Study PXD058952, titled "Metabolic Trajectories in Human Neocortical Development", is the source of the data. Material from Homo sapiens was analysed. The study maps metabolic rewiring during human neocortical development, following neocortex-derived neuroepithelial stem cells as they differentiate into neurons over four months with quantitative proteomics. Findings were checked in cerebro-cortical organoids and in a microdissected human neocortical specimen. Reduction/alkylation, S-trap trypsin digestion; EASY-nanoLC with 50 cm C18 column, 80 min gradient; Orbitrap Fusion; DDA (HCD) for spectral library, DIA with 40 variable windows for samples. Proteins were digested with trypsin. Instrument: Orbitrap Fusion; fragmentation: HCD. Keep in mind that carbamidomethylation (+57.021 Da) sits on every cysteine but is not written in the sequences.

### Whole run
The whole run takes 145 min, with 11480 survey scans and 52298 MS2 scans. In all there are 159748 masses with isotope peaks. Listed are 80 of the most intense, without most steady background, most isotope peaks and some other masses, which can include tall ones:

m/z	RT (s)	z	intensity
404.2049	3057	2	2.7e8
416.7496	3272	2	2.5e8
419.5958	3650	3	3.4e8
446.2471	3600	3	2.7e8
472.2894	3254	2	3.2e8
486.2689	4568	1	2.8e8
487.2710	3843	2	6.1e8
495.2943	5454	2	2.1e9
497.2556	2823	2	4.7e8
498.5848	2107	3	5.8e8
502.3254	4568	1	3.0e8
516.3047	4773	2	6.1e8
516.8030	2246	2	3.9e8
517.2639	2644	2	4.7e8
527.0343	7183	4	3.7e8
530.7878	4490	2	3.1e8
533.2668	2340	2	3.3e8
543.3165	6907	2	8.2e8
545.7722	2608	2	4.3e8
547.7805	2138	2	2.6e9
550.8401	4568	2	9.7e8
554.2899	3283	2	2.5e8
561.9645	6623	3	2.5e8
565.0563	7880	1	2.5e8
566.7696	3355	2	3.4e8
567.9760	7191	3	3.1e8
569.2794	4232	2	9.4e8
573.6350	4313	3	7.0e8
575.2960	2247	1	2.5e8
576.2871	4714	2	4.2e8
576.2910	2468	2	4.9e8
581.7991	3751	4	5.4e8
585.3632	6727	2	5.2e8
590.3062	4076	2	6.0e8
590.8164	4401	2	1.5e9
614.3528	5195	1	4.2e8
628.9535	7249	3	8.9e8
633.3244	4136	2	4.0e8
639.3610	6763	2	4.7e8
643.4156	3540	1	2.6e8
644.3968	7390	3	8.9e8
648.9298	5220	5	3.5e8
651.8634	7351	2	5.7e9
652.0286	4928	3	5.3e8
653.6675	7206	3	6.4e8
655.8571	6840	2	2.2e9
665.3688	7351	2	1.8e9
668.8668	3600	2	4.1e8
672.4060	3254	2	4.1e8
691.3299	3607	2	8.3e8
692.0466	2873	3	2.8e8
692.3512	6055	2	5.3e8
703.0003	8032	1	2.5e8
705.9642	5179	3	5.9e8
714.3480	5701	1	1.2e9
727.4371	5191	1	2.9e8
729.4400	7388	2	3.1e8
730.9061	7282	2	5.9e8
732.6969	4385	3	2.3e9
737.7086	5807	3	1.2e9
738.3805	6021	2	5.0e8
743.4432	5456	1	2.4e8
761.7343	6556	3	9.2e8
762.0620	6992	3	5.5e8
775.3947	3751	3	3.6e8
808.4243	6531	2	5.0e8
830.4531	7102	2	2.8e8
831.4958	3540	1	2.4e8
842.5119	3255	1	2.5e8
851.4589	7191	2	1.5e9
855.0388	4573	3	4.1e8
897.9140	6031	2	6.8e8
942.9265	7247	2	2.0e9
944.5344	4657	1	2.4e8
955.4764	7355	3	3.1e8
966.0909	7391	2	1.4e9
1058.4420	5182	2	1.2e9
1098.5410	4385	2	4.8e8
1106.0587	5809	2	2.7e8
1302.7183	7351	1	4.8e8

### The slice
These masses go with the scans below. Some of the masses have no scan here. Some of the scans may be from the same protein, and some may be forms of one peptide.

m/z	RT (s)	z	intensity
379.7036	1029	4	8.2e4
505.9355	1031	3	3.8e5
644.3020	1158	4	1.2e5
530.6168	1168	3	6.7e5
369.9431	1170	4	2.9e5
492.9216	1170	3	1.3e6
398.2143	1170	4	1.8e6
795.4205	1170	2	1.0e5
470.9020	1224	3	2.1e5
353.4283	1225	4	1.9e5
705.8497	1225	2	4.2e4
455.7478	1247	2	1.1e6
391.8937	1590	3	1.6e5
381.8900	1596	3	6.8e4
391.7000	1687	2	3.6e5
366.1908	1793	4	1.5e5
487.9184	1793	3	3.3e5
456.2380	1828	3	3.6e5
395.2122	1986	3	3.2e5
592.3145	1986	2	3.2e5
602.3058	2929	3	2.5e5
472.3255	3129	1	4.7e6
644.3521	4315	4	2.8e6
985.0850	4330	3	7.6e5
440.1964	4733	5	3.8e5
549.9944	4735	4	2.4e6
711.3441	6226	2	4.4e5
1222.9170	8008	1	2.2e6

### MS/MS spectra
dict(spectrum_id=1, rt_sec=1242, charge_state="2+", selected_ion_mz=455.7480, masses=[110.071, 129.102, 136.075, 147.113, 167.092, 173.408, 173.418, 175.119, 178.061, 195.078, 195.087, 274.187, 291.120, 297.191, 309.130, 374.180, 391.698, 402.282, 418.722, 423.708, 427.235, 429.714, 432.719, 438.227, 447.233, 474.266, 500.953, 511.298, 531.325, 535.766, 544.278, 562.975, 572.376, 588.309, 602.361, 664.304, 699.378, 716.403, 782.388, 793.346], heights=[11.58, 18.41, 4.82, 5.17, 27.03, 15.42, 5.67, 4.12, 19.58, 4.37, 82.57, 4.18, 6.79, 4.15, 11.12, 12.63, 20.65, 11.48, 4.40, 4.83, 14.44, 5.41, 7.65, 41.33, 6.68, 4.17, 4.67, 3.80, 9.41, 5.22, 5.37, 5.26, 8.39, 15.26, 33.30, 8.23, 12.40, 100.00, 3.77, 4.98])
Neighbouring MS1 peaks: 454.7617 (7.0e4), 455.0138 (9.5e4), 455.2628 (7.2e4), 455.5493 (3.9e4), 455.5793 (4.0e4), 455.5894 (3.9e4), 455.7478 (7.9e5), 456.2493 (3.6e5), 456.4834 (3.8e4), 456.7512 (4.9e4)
Candidate peptides:
1. GHNAEVRK - 0.99
Annotated peaks: 110.07 is H immonium | 129.10 is y1-H2O | 147.11 is y1 | 167.09 is a2 | 195.09 is b2 | 291.12 is b3-H2O | 309.13 is b3 | 374.18 is b7-NH3²⁺ | 402.28 is y3 | 418.72 is y7-NH3²⁺ | 427.24 is y7²⁺ | 447.23 is p-NH3²⁺ | 531.33 is y4 | 602.36 is y5 | 699.38 is y6-NH3 | 716.40 is y6

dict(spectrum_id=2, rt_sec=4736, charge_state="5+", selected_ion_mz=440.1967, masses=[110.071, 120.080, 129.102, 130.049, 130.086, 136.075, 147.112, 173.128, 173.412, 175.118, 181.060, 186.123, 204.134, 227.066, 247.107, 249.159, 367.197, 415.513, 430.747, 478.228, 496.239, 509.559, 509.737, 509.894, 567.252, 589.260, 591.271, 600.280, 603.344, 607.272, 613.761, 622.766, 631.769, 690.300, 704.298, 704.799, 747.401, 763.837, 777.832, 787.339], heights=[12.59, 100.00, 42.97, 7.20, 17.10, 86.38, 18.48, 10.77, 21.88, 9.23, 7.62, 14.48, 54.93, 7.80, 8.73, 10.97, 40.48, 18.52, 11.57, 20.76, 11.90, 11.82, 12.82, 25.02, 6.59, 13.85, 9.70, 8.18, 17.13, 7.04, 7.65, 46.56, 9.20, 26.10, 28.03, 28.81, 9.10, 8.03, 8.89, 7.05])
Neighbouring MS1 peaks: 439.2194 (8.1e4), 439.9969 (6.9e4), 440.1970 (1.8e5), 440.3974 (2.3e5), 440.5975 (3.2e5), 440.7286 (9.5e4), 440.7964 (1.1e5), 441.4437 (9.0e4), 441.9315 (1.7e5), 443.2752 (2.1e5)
Candidate peptides:
1. EDTEEHHLRDYFEEYGK - 0.90
Annotated peaks: 110.07 is H immonium | 120.08 is F immonium | 129.10 is y1-H2O | 130.09 is y1-NH3 | 136.08 is Y immonium | 147.11 is y1 | 186.12 is y2-H2O | 204.13 is y2 | 227.07 is b2-H2O | 367.20 is y3 | 478.23 is y4-H2O | 496.24 is y4 | 607.27 is y5-H2O | 622.77 is b10-H2O²⁺ | 631.77 is b10²⁺ | 704.30 is b11-H2O²⁺ | 704.80 is b11-H2O²⁺ M+1 | 777.83 is b12-H2O²⁺

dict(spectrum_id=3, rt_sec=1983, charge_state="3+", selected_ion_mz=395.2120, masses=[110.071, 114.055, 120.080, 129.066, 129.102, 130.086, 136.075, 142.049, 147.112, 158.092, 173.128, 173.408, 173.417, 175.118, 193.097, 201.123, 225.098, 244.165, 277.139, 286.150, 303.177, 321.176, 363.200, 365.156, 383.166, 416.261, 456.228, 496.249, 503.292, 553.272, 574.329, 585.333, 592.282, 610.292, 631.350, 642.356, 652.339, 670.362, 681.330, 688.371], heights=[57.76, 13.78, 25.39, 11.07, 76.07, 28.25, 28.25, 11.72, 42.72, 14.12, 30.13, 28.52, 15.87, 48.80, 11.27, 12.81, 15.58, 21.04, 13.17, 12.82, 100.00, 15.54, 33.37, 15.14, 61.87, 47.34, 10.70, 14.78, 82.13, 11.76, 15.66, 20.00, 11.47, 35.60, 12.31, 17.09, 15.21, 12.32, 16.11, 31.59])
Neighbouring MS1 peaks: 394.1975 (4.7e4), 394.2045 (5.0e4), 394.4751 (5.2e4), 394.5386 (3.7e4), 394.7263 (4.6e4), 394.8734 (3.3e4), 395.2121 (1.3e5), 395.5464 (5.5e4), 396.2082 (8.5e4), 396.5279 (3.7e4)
Candidate peptides:
1. HSSALGGASLGAR - 0.99
Annotated peaks: 110.07 is H immonium | 129.07 is int GA | 158.09 is y1-NH3 | 173.13 is int SL-CO | 175.12 is y1 | 201.12 is int SL | 225.10 is b2 | 277.14 is b6²⁺ | 286.15 is y3-NH3 | 303.18 is y3 | 365.16 is b4-H2O | 383.17 is b4 | 416.26 is y4 | 496.25 is b5 | 503.29 is y5 | 553.27 is b6 | 574.33 is y6 | 592.28 is b7-H2O | 610.29 is b7 | 631.35 is y7 | 670.36 is y8-H2O | 681.33 is b8 | 688.37 is y8

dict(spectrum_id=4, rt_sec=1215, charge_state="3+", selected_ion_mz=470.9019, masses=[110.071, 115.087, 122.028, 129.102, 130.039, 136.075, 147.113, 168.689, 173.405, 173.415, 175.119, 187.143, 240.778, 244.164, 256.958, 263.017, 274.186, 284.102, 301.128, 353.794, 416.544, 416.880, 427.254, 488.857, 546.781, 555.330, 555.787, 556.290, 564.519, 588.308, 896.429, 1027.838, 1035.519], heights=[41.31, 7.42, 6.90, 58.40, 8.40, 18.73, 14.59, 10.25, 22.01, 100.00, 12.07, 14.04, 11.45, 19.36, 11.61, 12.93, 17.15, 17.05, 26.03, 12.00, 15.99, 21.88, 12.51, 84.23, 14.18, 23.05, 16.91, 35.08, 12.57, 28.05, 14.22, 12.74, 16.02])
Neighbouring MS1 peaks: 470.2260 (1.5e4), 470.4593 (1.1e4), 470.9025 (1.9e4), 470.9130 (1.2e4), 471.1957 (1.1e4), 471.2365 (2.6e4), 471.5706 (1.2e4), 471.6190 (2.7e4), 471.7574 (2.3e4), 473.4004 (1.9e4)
Candidate peptides:
1. YHTINGHNAEVR - 0.90
Annotated peaks: 110.07 is H immonium | 136.08 is Y immonium | 175.12 is y1 | 274.19 is y2 | 301.13 is b2 | 416.54 is y11³⁺ | 416.88 is y11³⁺ M+1 | 546.78 is y10-H2O²⁺ | 555.79 is y10²⁺ | 588.31 is y5 | 896.43 is y8

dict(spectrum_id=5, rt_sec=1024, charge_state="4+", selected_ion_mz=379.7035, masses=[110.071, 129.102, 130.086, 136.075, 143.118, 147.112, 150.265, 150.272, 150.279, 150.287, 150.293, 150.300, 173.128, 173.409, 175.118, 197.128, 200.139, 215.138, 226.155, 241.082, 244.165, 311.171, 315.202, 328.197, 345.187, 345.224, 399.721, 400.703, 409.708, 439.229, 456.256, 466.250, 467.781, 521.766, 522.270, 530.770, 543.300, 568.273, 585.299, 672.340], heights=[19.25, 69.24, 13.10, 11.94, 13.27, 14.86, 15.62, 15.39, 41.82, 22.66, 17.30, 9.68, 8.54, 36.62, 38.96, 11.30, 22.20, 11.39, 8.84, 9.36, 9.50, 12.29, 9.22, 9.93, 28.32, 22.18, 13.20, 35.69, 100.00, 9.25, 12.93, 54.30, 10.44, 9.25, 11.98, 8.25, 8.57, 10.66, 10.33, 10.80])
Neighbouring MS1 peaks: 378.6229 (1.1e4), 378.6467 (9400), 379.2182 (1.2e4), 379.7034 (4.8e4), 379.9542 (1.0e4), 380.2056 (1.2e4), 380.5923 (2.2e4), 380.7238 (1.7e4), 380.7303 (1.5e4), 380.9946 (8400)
Candidate peptides:
1. KAQQELEEQTRR - 0.99
Annotated peaks: 175.12 is y1 | 200.14 is b2 | 311.17 is y7³⁺ | 328.20 is b3 | 345.19 is y5²⁺ | 400.70 is y6-H2O²⁺ | 409.71 is y6²⁺ | 439.23 is b4-NH3 | 456.26 is b4 | 466.25 is y7²⁺ | 521.77 is y8-H2O²⁺ | 522.27 is y8-H2O²⁺ M+1 | 530.77 is y8²⁺ | 543.30 is y4-NH3 | 568.27 is b5-NH3 | 585.30 is b5 | 672.34 is y5-NH3

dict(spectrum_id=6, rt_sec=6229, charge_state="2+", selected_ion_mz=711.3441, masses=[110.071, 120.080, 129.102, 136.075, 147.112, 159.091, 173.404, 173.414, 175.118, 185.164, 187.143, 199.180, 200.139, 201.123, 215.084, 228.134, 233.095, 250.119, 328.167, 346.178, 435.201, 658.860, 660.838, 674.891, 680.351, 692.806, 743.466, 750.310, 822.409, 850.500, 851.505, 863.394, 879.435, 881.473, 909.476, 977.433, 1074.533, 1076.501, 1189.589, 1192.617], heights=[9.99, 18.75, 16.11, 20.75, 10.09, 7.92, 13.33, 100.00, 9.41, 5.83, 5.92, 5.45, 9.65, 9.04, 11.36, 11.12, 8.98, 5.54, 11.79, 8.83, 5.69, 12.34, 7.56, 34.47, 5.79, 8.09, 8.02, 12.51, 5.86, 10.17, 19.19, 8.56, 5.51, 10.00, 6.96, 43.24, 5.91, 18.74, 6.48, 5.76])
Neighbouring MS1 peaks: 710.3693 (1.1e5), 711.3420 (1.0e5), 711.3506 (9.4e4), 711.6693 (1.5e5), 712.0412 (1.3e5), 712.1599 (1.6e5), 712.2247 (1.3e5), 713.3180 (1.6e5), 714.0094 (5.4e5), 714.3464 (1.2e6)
Candidate peptides:
1. MTIVNLEADMER - 0.99
Annotated peaks: 175.12 is y1 | 215.08 is b2-H2O | 233.10 is b2 | 328.17 is b3-H2O | 346.18 is b3 | 435.20 is y3 | 750.31 is y6 | 863.39 is y7 | 977.43 is y8 | 1076.50 is y9 | 1189.59 is y10

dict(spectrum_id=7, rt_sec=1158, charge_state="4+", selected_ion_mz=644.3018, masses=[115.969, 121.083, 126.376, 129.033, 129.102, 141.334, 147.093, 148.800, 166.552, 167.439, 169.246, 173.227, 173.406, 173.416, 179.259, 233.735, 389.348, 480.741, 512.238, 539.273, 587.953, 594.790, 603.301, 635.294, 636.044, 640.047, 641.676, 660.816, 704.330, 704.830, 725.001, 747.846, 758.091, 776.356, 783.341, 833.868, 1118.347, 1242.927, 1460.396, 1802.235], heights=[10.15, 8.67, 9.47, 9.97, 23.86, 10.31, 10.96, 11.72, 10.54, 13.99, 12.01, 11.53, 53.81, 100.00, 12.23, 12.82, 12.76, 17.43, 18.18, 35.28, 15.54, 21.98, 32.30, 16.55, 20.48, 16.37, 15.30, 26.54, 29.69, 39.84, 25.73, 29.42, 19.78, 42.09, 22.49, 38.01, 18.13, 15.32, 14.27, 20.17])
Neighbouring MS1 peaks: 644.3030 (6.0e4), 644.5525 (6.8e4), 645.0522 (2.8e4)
Candidate peptides:
1. VKHLDGEEDGSSDQSQASGTTGGRR - 0.90
Annotated peaks: 512.24 is b9²⁺ | 539.27 is y11²⁺ | 594.79 is y12-NH3²⁺ | 603.30 is y12²⁺ | 640.05 is p-NH3⁴⁺ | 660.82 is y13²⁺ | 704.33 is y14²⁺ | 704.83 is y14²⁺ M+1 | 747.85 is y15²⁺ | 776.36 is y16²⁺ | 833.87 is y17²⁺

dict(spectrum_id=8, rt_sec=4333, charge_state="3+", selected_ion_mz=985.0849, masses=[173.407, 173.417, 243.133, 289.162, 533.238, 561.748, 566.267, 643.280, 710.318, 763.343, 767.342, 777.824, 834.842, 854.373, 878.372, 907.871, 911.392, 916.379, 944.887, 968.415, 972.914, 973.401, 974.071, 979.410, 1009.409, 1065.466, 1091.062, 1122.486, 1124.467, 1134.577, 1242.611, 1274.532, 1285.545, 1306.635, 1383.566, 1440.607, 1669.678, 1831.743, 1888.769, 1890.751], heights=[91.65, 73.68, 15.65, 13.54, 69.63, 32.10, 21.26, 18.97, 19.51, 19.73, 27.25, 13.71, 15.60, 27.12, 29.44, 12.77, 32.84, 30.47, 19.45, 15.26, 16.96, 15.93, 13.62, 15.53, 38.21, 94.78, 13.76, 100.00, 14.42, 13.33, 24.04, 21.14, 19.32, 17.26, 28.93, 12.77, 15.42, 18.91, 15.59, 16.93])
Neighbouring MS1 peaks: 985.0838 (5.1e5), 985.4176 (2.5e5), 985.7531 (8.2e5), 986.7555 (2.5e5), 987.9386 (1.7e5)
Candidate peptides:
1. SGNFGGSRN(+0.98)MGGPYGGGNYGPGGSGGSGGYGGR - 0.95
Annotated peaks: 289.16 is y3 | 533.24 is y13²⁺ | 561.75 is y14²⁺ | 566.27 is y6 | 643.28 is y15²⁺ | 710.32 is y8 | 763.34 is b8 | 767.34 is y9 | 777.82 is b17²⁺ | 834.84 is b18²⁺ | 854.37 is y10 | 878.37 is b9 | 907.87 is b19-NH3²⁺ | 911.39 is y11 | 916.38 is b19²⁺ | 944.89 is b20²⁺ | 968.42 is y12 | 972.91 is y23²⁺ | 979.41 is p-NH3³⁺ | 1009.41 is b10 | 1065.47 is y13 | 1122.49 is y14 | 1274.53 is y29²⁺ | 1285.55 is y15 | 1383.57 is b14 | 1440.61 is b15 | 1831.74 is b19 | 1888.77 is b20

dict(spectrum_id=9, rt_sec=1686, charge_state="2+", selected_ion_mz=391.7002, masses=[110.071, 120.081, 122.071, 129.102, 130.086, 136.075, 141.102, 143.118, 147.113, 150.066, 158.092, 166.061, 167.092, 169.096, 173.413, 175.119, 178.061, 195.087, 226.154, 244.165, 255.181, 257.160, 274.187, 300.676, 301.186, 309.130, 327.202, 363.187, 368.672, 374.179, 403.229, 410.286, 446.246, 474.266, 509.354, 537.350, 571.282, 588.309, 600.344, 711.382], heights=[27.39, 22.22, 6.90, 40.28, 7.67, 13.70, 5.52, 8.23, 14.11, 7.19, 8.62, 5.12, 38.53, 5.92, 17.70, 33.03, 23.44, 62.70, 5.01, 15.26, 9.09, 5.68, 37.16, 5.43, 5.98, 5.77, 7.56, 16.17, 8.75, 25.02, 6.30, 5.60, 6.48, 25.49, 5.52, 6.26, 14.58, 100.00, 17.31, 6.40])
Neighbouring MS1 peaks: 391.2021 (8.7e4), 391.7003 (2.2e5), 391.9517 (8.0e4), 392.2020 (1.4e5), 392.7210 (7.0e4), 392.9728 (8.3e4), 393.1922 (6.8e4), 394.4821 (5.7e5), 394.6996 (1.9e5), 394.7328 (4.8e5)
Relative to scan 1, the neutral mass is about 128.10 Da lighter. The peaks in common include that scan's b2 and b3. Shifted by that mass, divided by the ion's charge: scan 1's y3 to 274.19 (y2 here), y4 to 403.23 (y3 here), y5 to 474.27 (y4 here), y6 to 588.31 (y5 here), y7²⁺ to 363.19 (y6²⁺ here).
Candidate peptides:
1. GHNAEVR - 0.99
Annotated peaks: 110.07 is H immonium | 158.09 is y1-NH3 | 167.09 is a2 | 175.12 is y1 | 195.09 is b2 | 257.16 is y2-NH3 | 274.19 is y2 | 309.13 is b3 | 363.19 is y6²⁺ | 403.23 is y3 | 474.27 is y4 | 571.28 is y5-NH3 | 588.31 is y5

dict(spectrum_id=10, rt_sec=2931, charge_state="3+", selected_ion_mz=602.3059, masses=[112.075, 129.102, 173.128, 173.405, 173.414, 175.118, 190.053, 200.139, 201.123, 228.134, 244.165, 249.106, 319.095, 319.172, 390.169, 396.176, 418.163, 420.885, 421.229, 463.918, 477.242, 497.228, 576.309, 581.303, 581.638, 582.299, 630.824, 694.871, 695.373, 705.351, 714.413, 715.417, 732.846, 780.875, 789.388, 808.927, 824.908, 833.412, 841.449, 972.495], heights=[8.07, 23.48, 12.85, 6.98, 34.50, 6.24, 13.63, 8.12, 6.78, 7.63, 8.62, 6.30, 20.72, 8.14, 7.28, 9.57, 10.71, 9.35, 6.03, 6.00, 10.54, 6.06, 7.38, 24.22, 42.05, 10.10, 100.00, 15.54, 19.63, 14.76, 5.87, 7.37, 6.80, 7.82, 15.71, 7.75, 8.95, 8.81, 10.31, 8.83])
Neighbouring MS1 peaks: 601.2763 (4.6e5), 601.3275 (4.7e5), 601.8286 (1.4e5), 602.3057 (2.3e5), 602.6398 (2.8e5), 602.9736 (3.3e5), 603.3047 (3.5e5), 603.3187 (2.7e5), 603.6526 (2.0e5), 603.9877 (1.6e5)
Candidate peptides:
1. K(+27.99)ALSRQEMQEVQSSR - 0.65
2. (+27.99)-KALSRQEMQEVQSSR - 0.25
Localization is not certain.
Annotated peaks under the best match: 129.10 is a1 | 175.12 is y1 | 200.14 is a2 | 228.13 is b2 | 421.23 is b7²⁺ | 477.24 is y4 | 576.31 is y5 | 705.35 is y6 | 732.85 is y12²⁺ | 780.88 is y13-NH3²⁺ | 789.39 is y13²⁺ | 824.91 is y14²⁺ | 833.41 is y7 | 841.45 is b7 | 972.50 is b8

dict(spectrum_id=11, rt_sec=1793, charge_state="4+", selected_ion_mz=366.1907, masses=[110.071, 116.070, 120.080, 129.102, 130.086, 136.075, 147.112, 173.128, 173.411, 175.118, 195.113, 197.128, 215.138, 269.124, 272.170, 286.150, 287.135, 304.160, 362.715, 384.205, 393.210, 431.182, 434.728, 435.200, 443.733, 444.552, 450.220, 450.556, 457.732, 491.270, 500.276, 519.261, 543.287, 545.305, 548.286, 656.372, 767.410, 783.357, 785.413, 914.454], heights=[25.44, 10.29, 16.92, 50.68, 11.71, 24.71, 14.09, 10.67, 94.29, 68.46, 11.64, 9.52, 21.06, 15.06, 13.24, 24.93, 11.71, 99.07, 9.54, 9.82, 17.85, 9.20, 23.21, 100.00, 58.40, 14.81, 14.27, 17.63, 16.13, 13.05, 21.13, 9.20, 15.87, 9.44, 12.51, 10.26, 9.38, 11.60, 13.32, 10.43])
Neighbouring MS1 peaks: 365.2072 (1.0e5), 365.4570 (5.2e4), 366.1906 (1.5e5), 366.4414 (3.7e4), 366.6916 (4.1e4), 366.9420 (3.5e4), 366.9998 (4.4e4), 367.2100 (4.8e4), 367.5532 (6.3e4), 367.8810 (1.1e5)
Candidate peptides:
1. IEREKEELMER - 0.99
Annotated peaks: 175.12 is y1 | 215.14 is a2 | 286.15 is y2-H2O | 287.14 is y2-NH3 | 304.16 is y2 | 384.21 is b6-H2O²⁺ | 393.21 is b6²⁺ | 435.20 is y3 | 450.22 is y10³⁺ | 450.56 is y10³⁺ M+1 | 457.73 is b7²⁺ | 543.29 is int EREK | 548.29 is y4 | 656.37 is b5 | 785.41 is b6 | 914.45 is b7

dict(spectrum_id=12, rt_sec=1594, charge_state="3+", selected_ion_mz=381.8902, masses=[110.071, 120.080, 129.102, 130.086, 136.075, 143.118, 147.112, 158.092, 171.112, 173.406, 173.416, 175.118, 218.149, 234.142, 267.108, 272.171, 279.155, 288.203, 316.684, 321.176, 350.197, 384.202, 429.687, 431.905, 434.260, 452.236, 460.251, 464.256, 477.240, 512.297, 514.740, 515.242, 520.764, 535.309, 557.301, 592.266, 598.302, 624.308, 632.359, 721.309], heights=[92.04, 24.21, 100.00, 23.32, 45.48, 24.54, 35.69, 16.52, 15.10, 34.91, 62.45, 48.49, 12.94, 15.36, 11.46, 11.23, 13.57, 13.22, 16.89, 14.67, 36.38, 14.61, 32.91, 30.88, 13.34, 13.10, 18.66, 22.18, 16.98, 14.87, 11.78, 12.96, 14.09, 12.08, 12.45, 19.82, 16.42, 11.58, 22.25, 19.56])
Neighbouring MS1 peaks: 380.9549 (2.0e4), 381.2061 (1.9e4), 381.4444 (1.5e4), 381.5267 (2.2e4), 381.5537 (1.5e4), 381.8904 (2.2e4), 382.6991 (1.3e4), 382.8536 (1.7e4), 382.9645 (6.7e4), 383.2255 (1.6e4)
Candidate peptides:
1. KFVHPTLSSK - 0.99
Annotated peaks: 110.07 is H immonium | 120.08 is F immonium | 129.10 is y1-H2O | 130.09 is y1-NH3 | 147.11 is y1 | 234.14 is y2 | 316.68 is y6²⁺ | 321.18 is y3 | 384.20 is int FVH | 434.26 is y4 | 512.30 is b4 | 535.31 is y5 | 632.36 is y6

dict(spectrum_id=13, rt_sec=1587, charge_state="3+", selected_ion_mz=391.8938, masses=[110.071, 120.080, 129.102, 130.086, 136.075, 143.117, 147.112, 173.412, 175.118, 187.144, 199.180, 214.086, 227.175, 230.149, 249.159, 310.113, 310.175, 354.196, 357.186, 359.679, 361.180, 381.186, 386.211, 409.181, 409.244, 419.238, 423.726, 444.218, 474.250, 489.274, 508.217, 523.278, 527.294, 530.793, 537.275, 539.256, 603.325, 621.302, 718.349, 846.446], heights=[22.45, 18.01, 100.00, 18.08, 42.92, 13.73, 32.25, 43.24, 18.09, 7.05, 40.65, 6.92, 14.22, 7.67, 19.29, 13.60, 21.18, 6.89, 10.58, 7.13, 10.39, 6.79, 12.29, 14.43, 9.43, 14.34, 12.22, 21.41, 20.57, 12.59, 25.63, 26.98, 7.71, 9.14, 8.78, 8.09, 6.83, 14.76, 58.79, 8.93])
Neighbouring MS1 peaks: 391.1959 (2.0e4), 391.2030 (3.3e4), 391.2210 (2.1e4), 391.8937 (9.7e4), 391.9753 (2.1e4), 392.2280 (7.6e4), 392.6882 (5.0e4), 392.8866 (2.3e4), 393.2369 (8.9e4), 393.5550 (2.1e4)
Candidate peptides:
1. LLTKN(+0.98)GHVYK - 0.99
Annotated peaks: 110.07 is H immonium | 129.10 is y1-H2O | 130.09 is y1-NH3 | 136.08 is Y immonium | 147.11 is y1 | 199.18 is a2 | 227.18 is b2 | 230.15 is int TK | 310.11 is int N(+0.98)GH | 310.18 is y2 | 354.20 is y9³⁺ | 359.68 is y6²⁺ | 409.18 is int N(+0.98)GHV | 409.24 is y3 | 423.73 is y7²⁺ | 474.25 is y8²⁺ | 530.79 is y9²⁺ | 603.33 is y5 | 718.35 is y6 | 846.45 is y7

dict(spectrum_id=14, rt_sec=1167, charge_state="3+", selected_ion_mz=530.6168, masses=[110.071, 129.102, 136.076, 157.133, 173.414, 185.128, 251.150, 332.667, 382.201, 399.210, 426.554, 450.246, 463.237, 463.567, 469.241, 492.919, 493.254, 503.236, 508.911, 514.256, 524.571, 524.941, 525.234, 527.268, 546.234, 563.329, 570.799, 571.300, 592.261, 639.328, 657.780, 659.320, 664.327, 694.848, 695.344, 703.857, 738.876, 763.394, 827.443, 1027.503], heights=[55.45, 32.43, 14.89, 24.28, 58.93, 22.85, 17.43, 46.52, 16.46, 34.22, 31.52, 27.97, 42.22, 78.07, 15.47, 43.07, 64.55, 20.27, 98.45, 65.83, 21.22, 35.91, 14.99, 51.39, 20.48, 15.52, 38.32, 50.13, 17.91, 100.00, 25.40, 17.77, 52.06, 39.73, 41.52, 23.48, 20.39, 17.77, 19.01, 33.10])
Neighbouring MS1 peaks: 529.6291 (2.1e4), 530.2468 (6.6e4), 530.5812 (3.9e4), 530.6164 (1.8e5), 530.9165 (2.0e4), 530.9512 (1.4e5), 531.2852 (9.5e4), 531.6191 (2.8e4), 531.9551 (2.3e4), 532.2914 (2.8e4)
Candidate peptides:
1. LAQHITYVHQHSR - 0.99
Annotated peaks: 110.07 is H immonium | 136.08 is Y immonium | 157.13 is a2 | 185.13 is b2 | 251.15 is int HI | 332.67 is y5²⁺ | 382.20 is y6²⁺ | 399.21 is y3 | 426.55 is y10³⁺ | 450.25 is b4 | 469.24 is y11³⁺ | 492.92 is y12³⁺ | 493.25 is y12³⁺ M+1 | 514.26 is y8²⁺ | 524.94 is p-NH3³⁺ | 527.27 is y4 | 563.33 is b5 | 570.80 is y9²⁺ | 571.30 is y9²⁺ M+1 | 639.33 is y10²⁺ | 664.33 is y5 | 694.85 is y11-NH3²⁺ | 695.34 is y11-NH3²⁺ M+1 | 738.88 is y12²⁺ | 763.39 is y6 | 827.44 is b7 | 1027.50 is y8

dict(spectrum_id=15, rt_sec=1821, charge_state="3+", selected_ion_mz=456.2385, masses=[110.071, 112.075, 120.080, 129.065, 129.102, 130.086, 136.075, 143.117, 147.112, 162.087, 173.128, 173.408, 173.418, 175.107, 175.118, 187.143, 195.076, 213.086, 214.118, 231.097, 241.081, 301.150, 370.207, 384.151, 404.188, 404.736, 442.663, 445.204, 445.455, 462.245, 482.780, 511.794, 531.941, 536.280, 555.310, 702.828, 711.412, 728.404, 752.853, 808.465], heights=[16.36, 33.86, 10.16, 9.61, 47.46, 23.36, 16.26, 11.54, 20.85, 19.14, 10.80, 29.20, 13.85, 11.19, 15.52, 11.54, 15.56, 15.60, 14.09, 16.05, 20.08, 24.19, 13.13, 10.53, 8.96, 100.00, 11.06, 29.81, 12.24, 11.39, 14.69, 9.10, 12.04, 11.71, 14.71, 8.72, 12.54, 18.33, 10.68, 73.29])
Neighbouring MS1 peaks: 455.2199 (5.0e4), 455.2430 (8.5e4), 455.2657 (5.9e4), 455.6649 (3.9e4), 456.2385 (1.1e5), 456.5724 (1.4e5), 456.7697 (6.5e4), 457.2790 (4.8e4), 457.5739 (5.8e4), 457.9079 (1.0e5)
Candidate peptides:
1. EESGK(+27.99)PGAHVTVK - 0.40
Annotated peaks: 110.07 is H immonium | 129.10 is y1-H2O | 130.09 is y1-NH3 | 147.11 is y1 | 231.10 is a2 | 241.08 is b2-H2O | 301.15 is int SGK(+27.99) | 370.21 is y11³⁺ | 404.74 is y8²⁺ | 462.25 is int PGAHV | 482.78 is y9²⁺ | 711.41 is y7 | 808.47 is y8

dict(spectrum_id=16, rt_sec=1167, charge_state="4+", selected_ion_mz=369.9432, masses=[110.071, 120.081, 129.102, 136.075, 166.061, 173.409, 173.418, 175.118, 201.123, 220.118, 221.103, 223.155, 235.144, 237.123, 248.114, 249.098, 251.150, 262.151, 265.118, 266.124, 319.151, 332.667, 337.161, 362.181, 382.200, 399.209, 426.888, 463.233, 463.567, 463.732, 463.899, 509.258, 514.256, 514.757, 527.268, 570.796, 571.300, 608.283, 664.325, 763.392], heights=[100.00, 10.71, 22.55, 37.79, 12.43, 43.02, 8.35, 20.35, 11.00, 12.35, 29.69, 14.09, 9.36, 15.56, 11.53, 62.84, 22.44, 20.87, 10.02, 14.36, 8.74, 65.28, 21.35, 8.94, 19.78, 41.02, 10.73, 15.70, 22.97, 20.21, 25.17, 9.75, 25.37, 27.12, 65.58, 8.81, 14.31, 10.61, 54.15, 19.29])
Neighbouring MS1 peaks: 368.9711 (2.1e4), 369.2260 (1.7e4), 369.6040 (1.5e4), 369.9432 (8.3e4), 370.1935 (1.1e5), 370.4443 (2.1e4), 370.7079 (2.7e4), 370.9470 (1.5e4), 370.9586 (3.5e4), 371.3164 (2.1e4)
Compared with scan 14, the neutral mass is about 113.08 Da lighter. The two peak together, so the shorter may have broken off the longer in the ion source. The peaks in common include scan 14's y3, y4, y5, y5²⁺, y6, y6²⁺, y8²⁺ and y9²⁺. Shifted by that mass: scan 14's b4 to 337.16 (b3 here).
Candidate peptides:
1. AQHITYVHQHSR - 0.99
Annotated peaks: 110.07 is H immonium | 136.08 is Y immonium | 175.12 is y1 | 223.16 is int HI-CO | 237.12 is int TY-CO | 251.15 is int HI | 262.15 is y2 | 265.12 is int TY | 266.12 is int QH | 319.15 is b3-H2O | 332.67 is y5²⁺ | 337.16 is b3 | 382.20 is y6²⁺ | 399.21 is y3 | 463.73 is y7²⁺ | 509.26 is y4-H2O | 514.26 is y8²⁺ | 514.76 is y8²⁺ M+1 | 527.27 is y4 | 570.80 is y9²⁺ | 664.33 is y5 | 763.39 is y6

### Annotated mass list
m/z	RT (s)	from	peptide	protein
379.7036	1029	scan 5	KAQQELEEQTRR	MSN
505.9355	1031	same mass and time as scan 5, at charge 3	KAQQELEEQTRR	MSN
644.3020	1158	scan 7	VKHLDGEEDGSSDQSQASGTTGGRR	MAGED2
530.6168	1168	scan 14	LAQHITYVHQHSR	MCM7
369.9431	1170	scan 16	AQHITYVHQHSR	MCM7
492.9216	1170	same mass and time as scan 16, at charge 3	AQHITYVHQHSR	MCM7
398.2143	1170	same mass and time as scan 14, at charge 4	LAQHITYVHQHSR	MCM7
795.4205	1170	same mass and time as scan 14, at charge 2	LAQHITYVHQHSR	MCM7
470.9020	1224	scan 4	YHTINGHNAEVR	HNRNPA2B1
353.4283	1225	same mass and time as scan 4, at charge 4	YHTINGHNAEVR	HNRNPA2B1
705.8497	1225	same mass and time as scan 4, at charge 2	YHTINGHNAEVR	HNRNPA2B1
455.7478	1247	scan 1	GHNAEVRK	HNRNPA2B1
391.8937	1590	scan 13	LLTKN(+0.98)GHVYK	SSRP1
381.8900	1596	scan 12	KFVHPTLSSK	REEP1
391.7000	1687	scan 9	GHNAEVR	HNRNPA2B1
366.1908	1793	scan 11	IEREKEELMER	MSN (or a close relative)
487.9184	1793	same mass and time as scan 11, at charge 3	IEREKEELMER	MSN (or a close relative)
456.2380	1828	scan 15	EESGK(+27.99)PGAHVTVK (only a guess)	HNRNPA2B1, if the peptide is right
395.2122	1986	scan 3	HSSALGGASLGAR	NAGK
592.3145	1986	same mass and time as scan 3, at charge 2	HSSALGGASLGAR	NAGK
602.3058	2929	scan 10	K(+27.99)ALSRQEMQEVQSSR (site uncertain)	HNRNPA2B1
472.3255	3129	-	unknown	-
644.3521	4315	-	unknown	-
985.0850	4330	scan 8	SGNFGGSRN(+0.98)MGGPYGGGNYGPGGSGGSGGYGGR	HNRNPA2B1
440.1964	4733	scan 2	EDTEEHHLRDYFEEYGK	HNRNPA2B1
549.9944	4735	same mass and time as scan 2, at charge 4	EDTEEHHLRDYFEEYGK	HNRNPA2B1
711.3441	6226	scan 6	MTIVNLEADMER	KIF21B
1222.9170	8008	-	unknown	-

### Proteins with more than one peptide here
- Scans 1, 2, 4, 8, 9 and 10: 6 peptides of Heterogeneous nuclear ribonucleoproteins A2/B1 (HNRNPA2B1, P22626). These scans cover residues 121-137, 174-200 and 318-350 of its 353 residues. Scan 15 may belong here too.
- Scans 5 and 11: 2 peptides of Moesin (MSN, P26038). These scans cover residues 340-350 and 360-371 of its 577 residues. 1 of the peptides could also come from a close relative.
- Scans 14 and 16: 2 peptides of DNA replication licensing factor MCM7 (MCM7, P33993). These scans cover residues 533-545 of its 719 residues.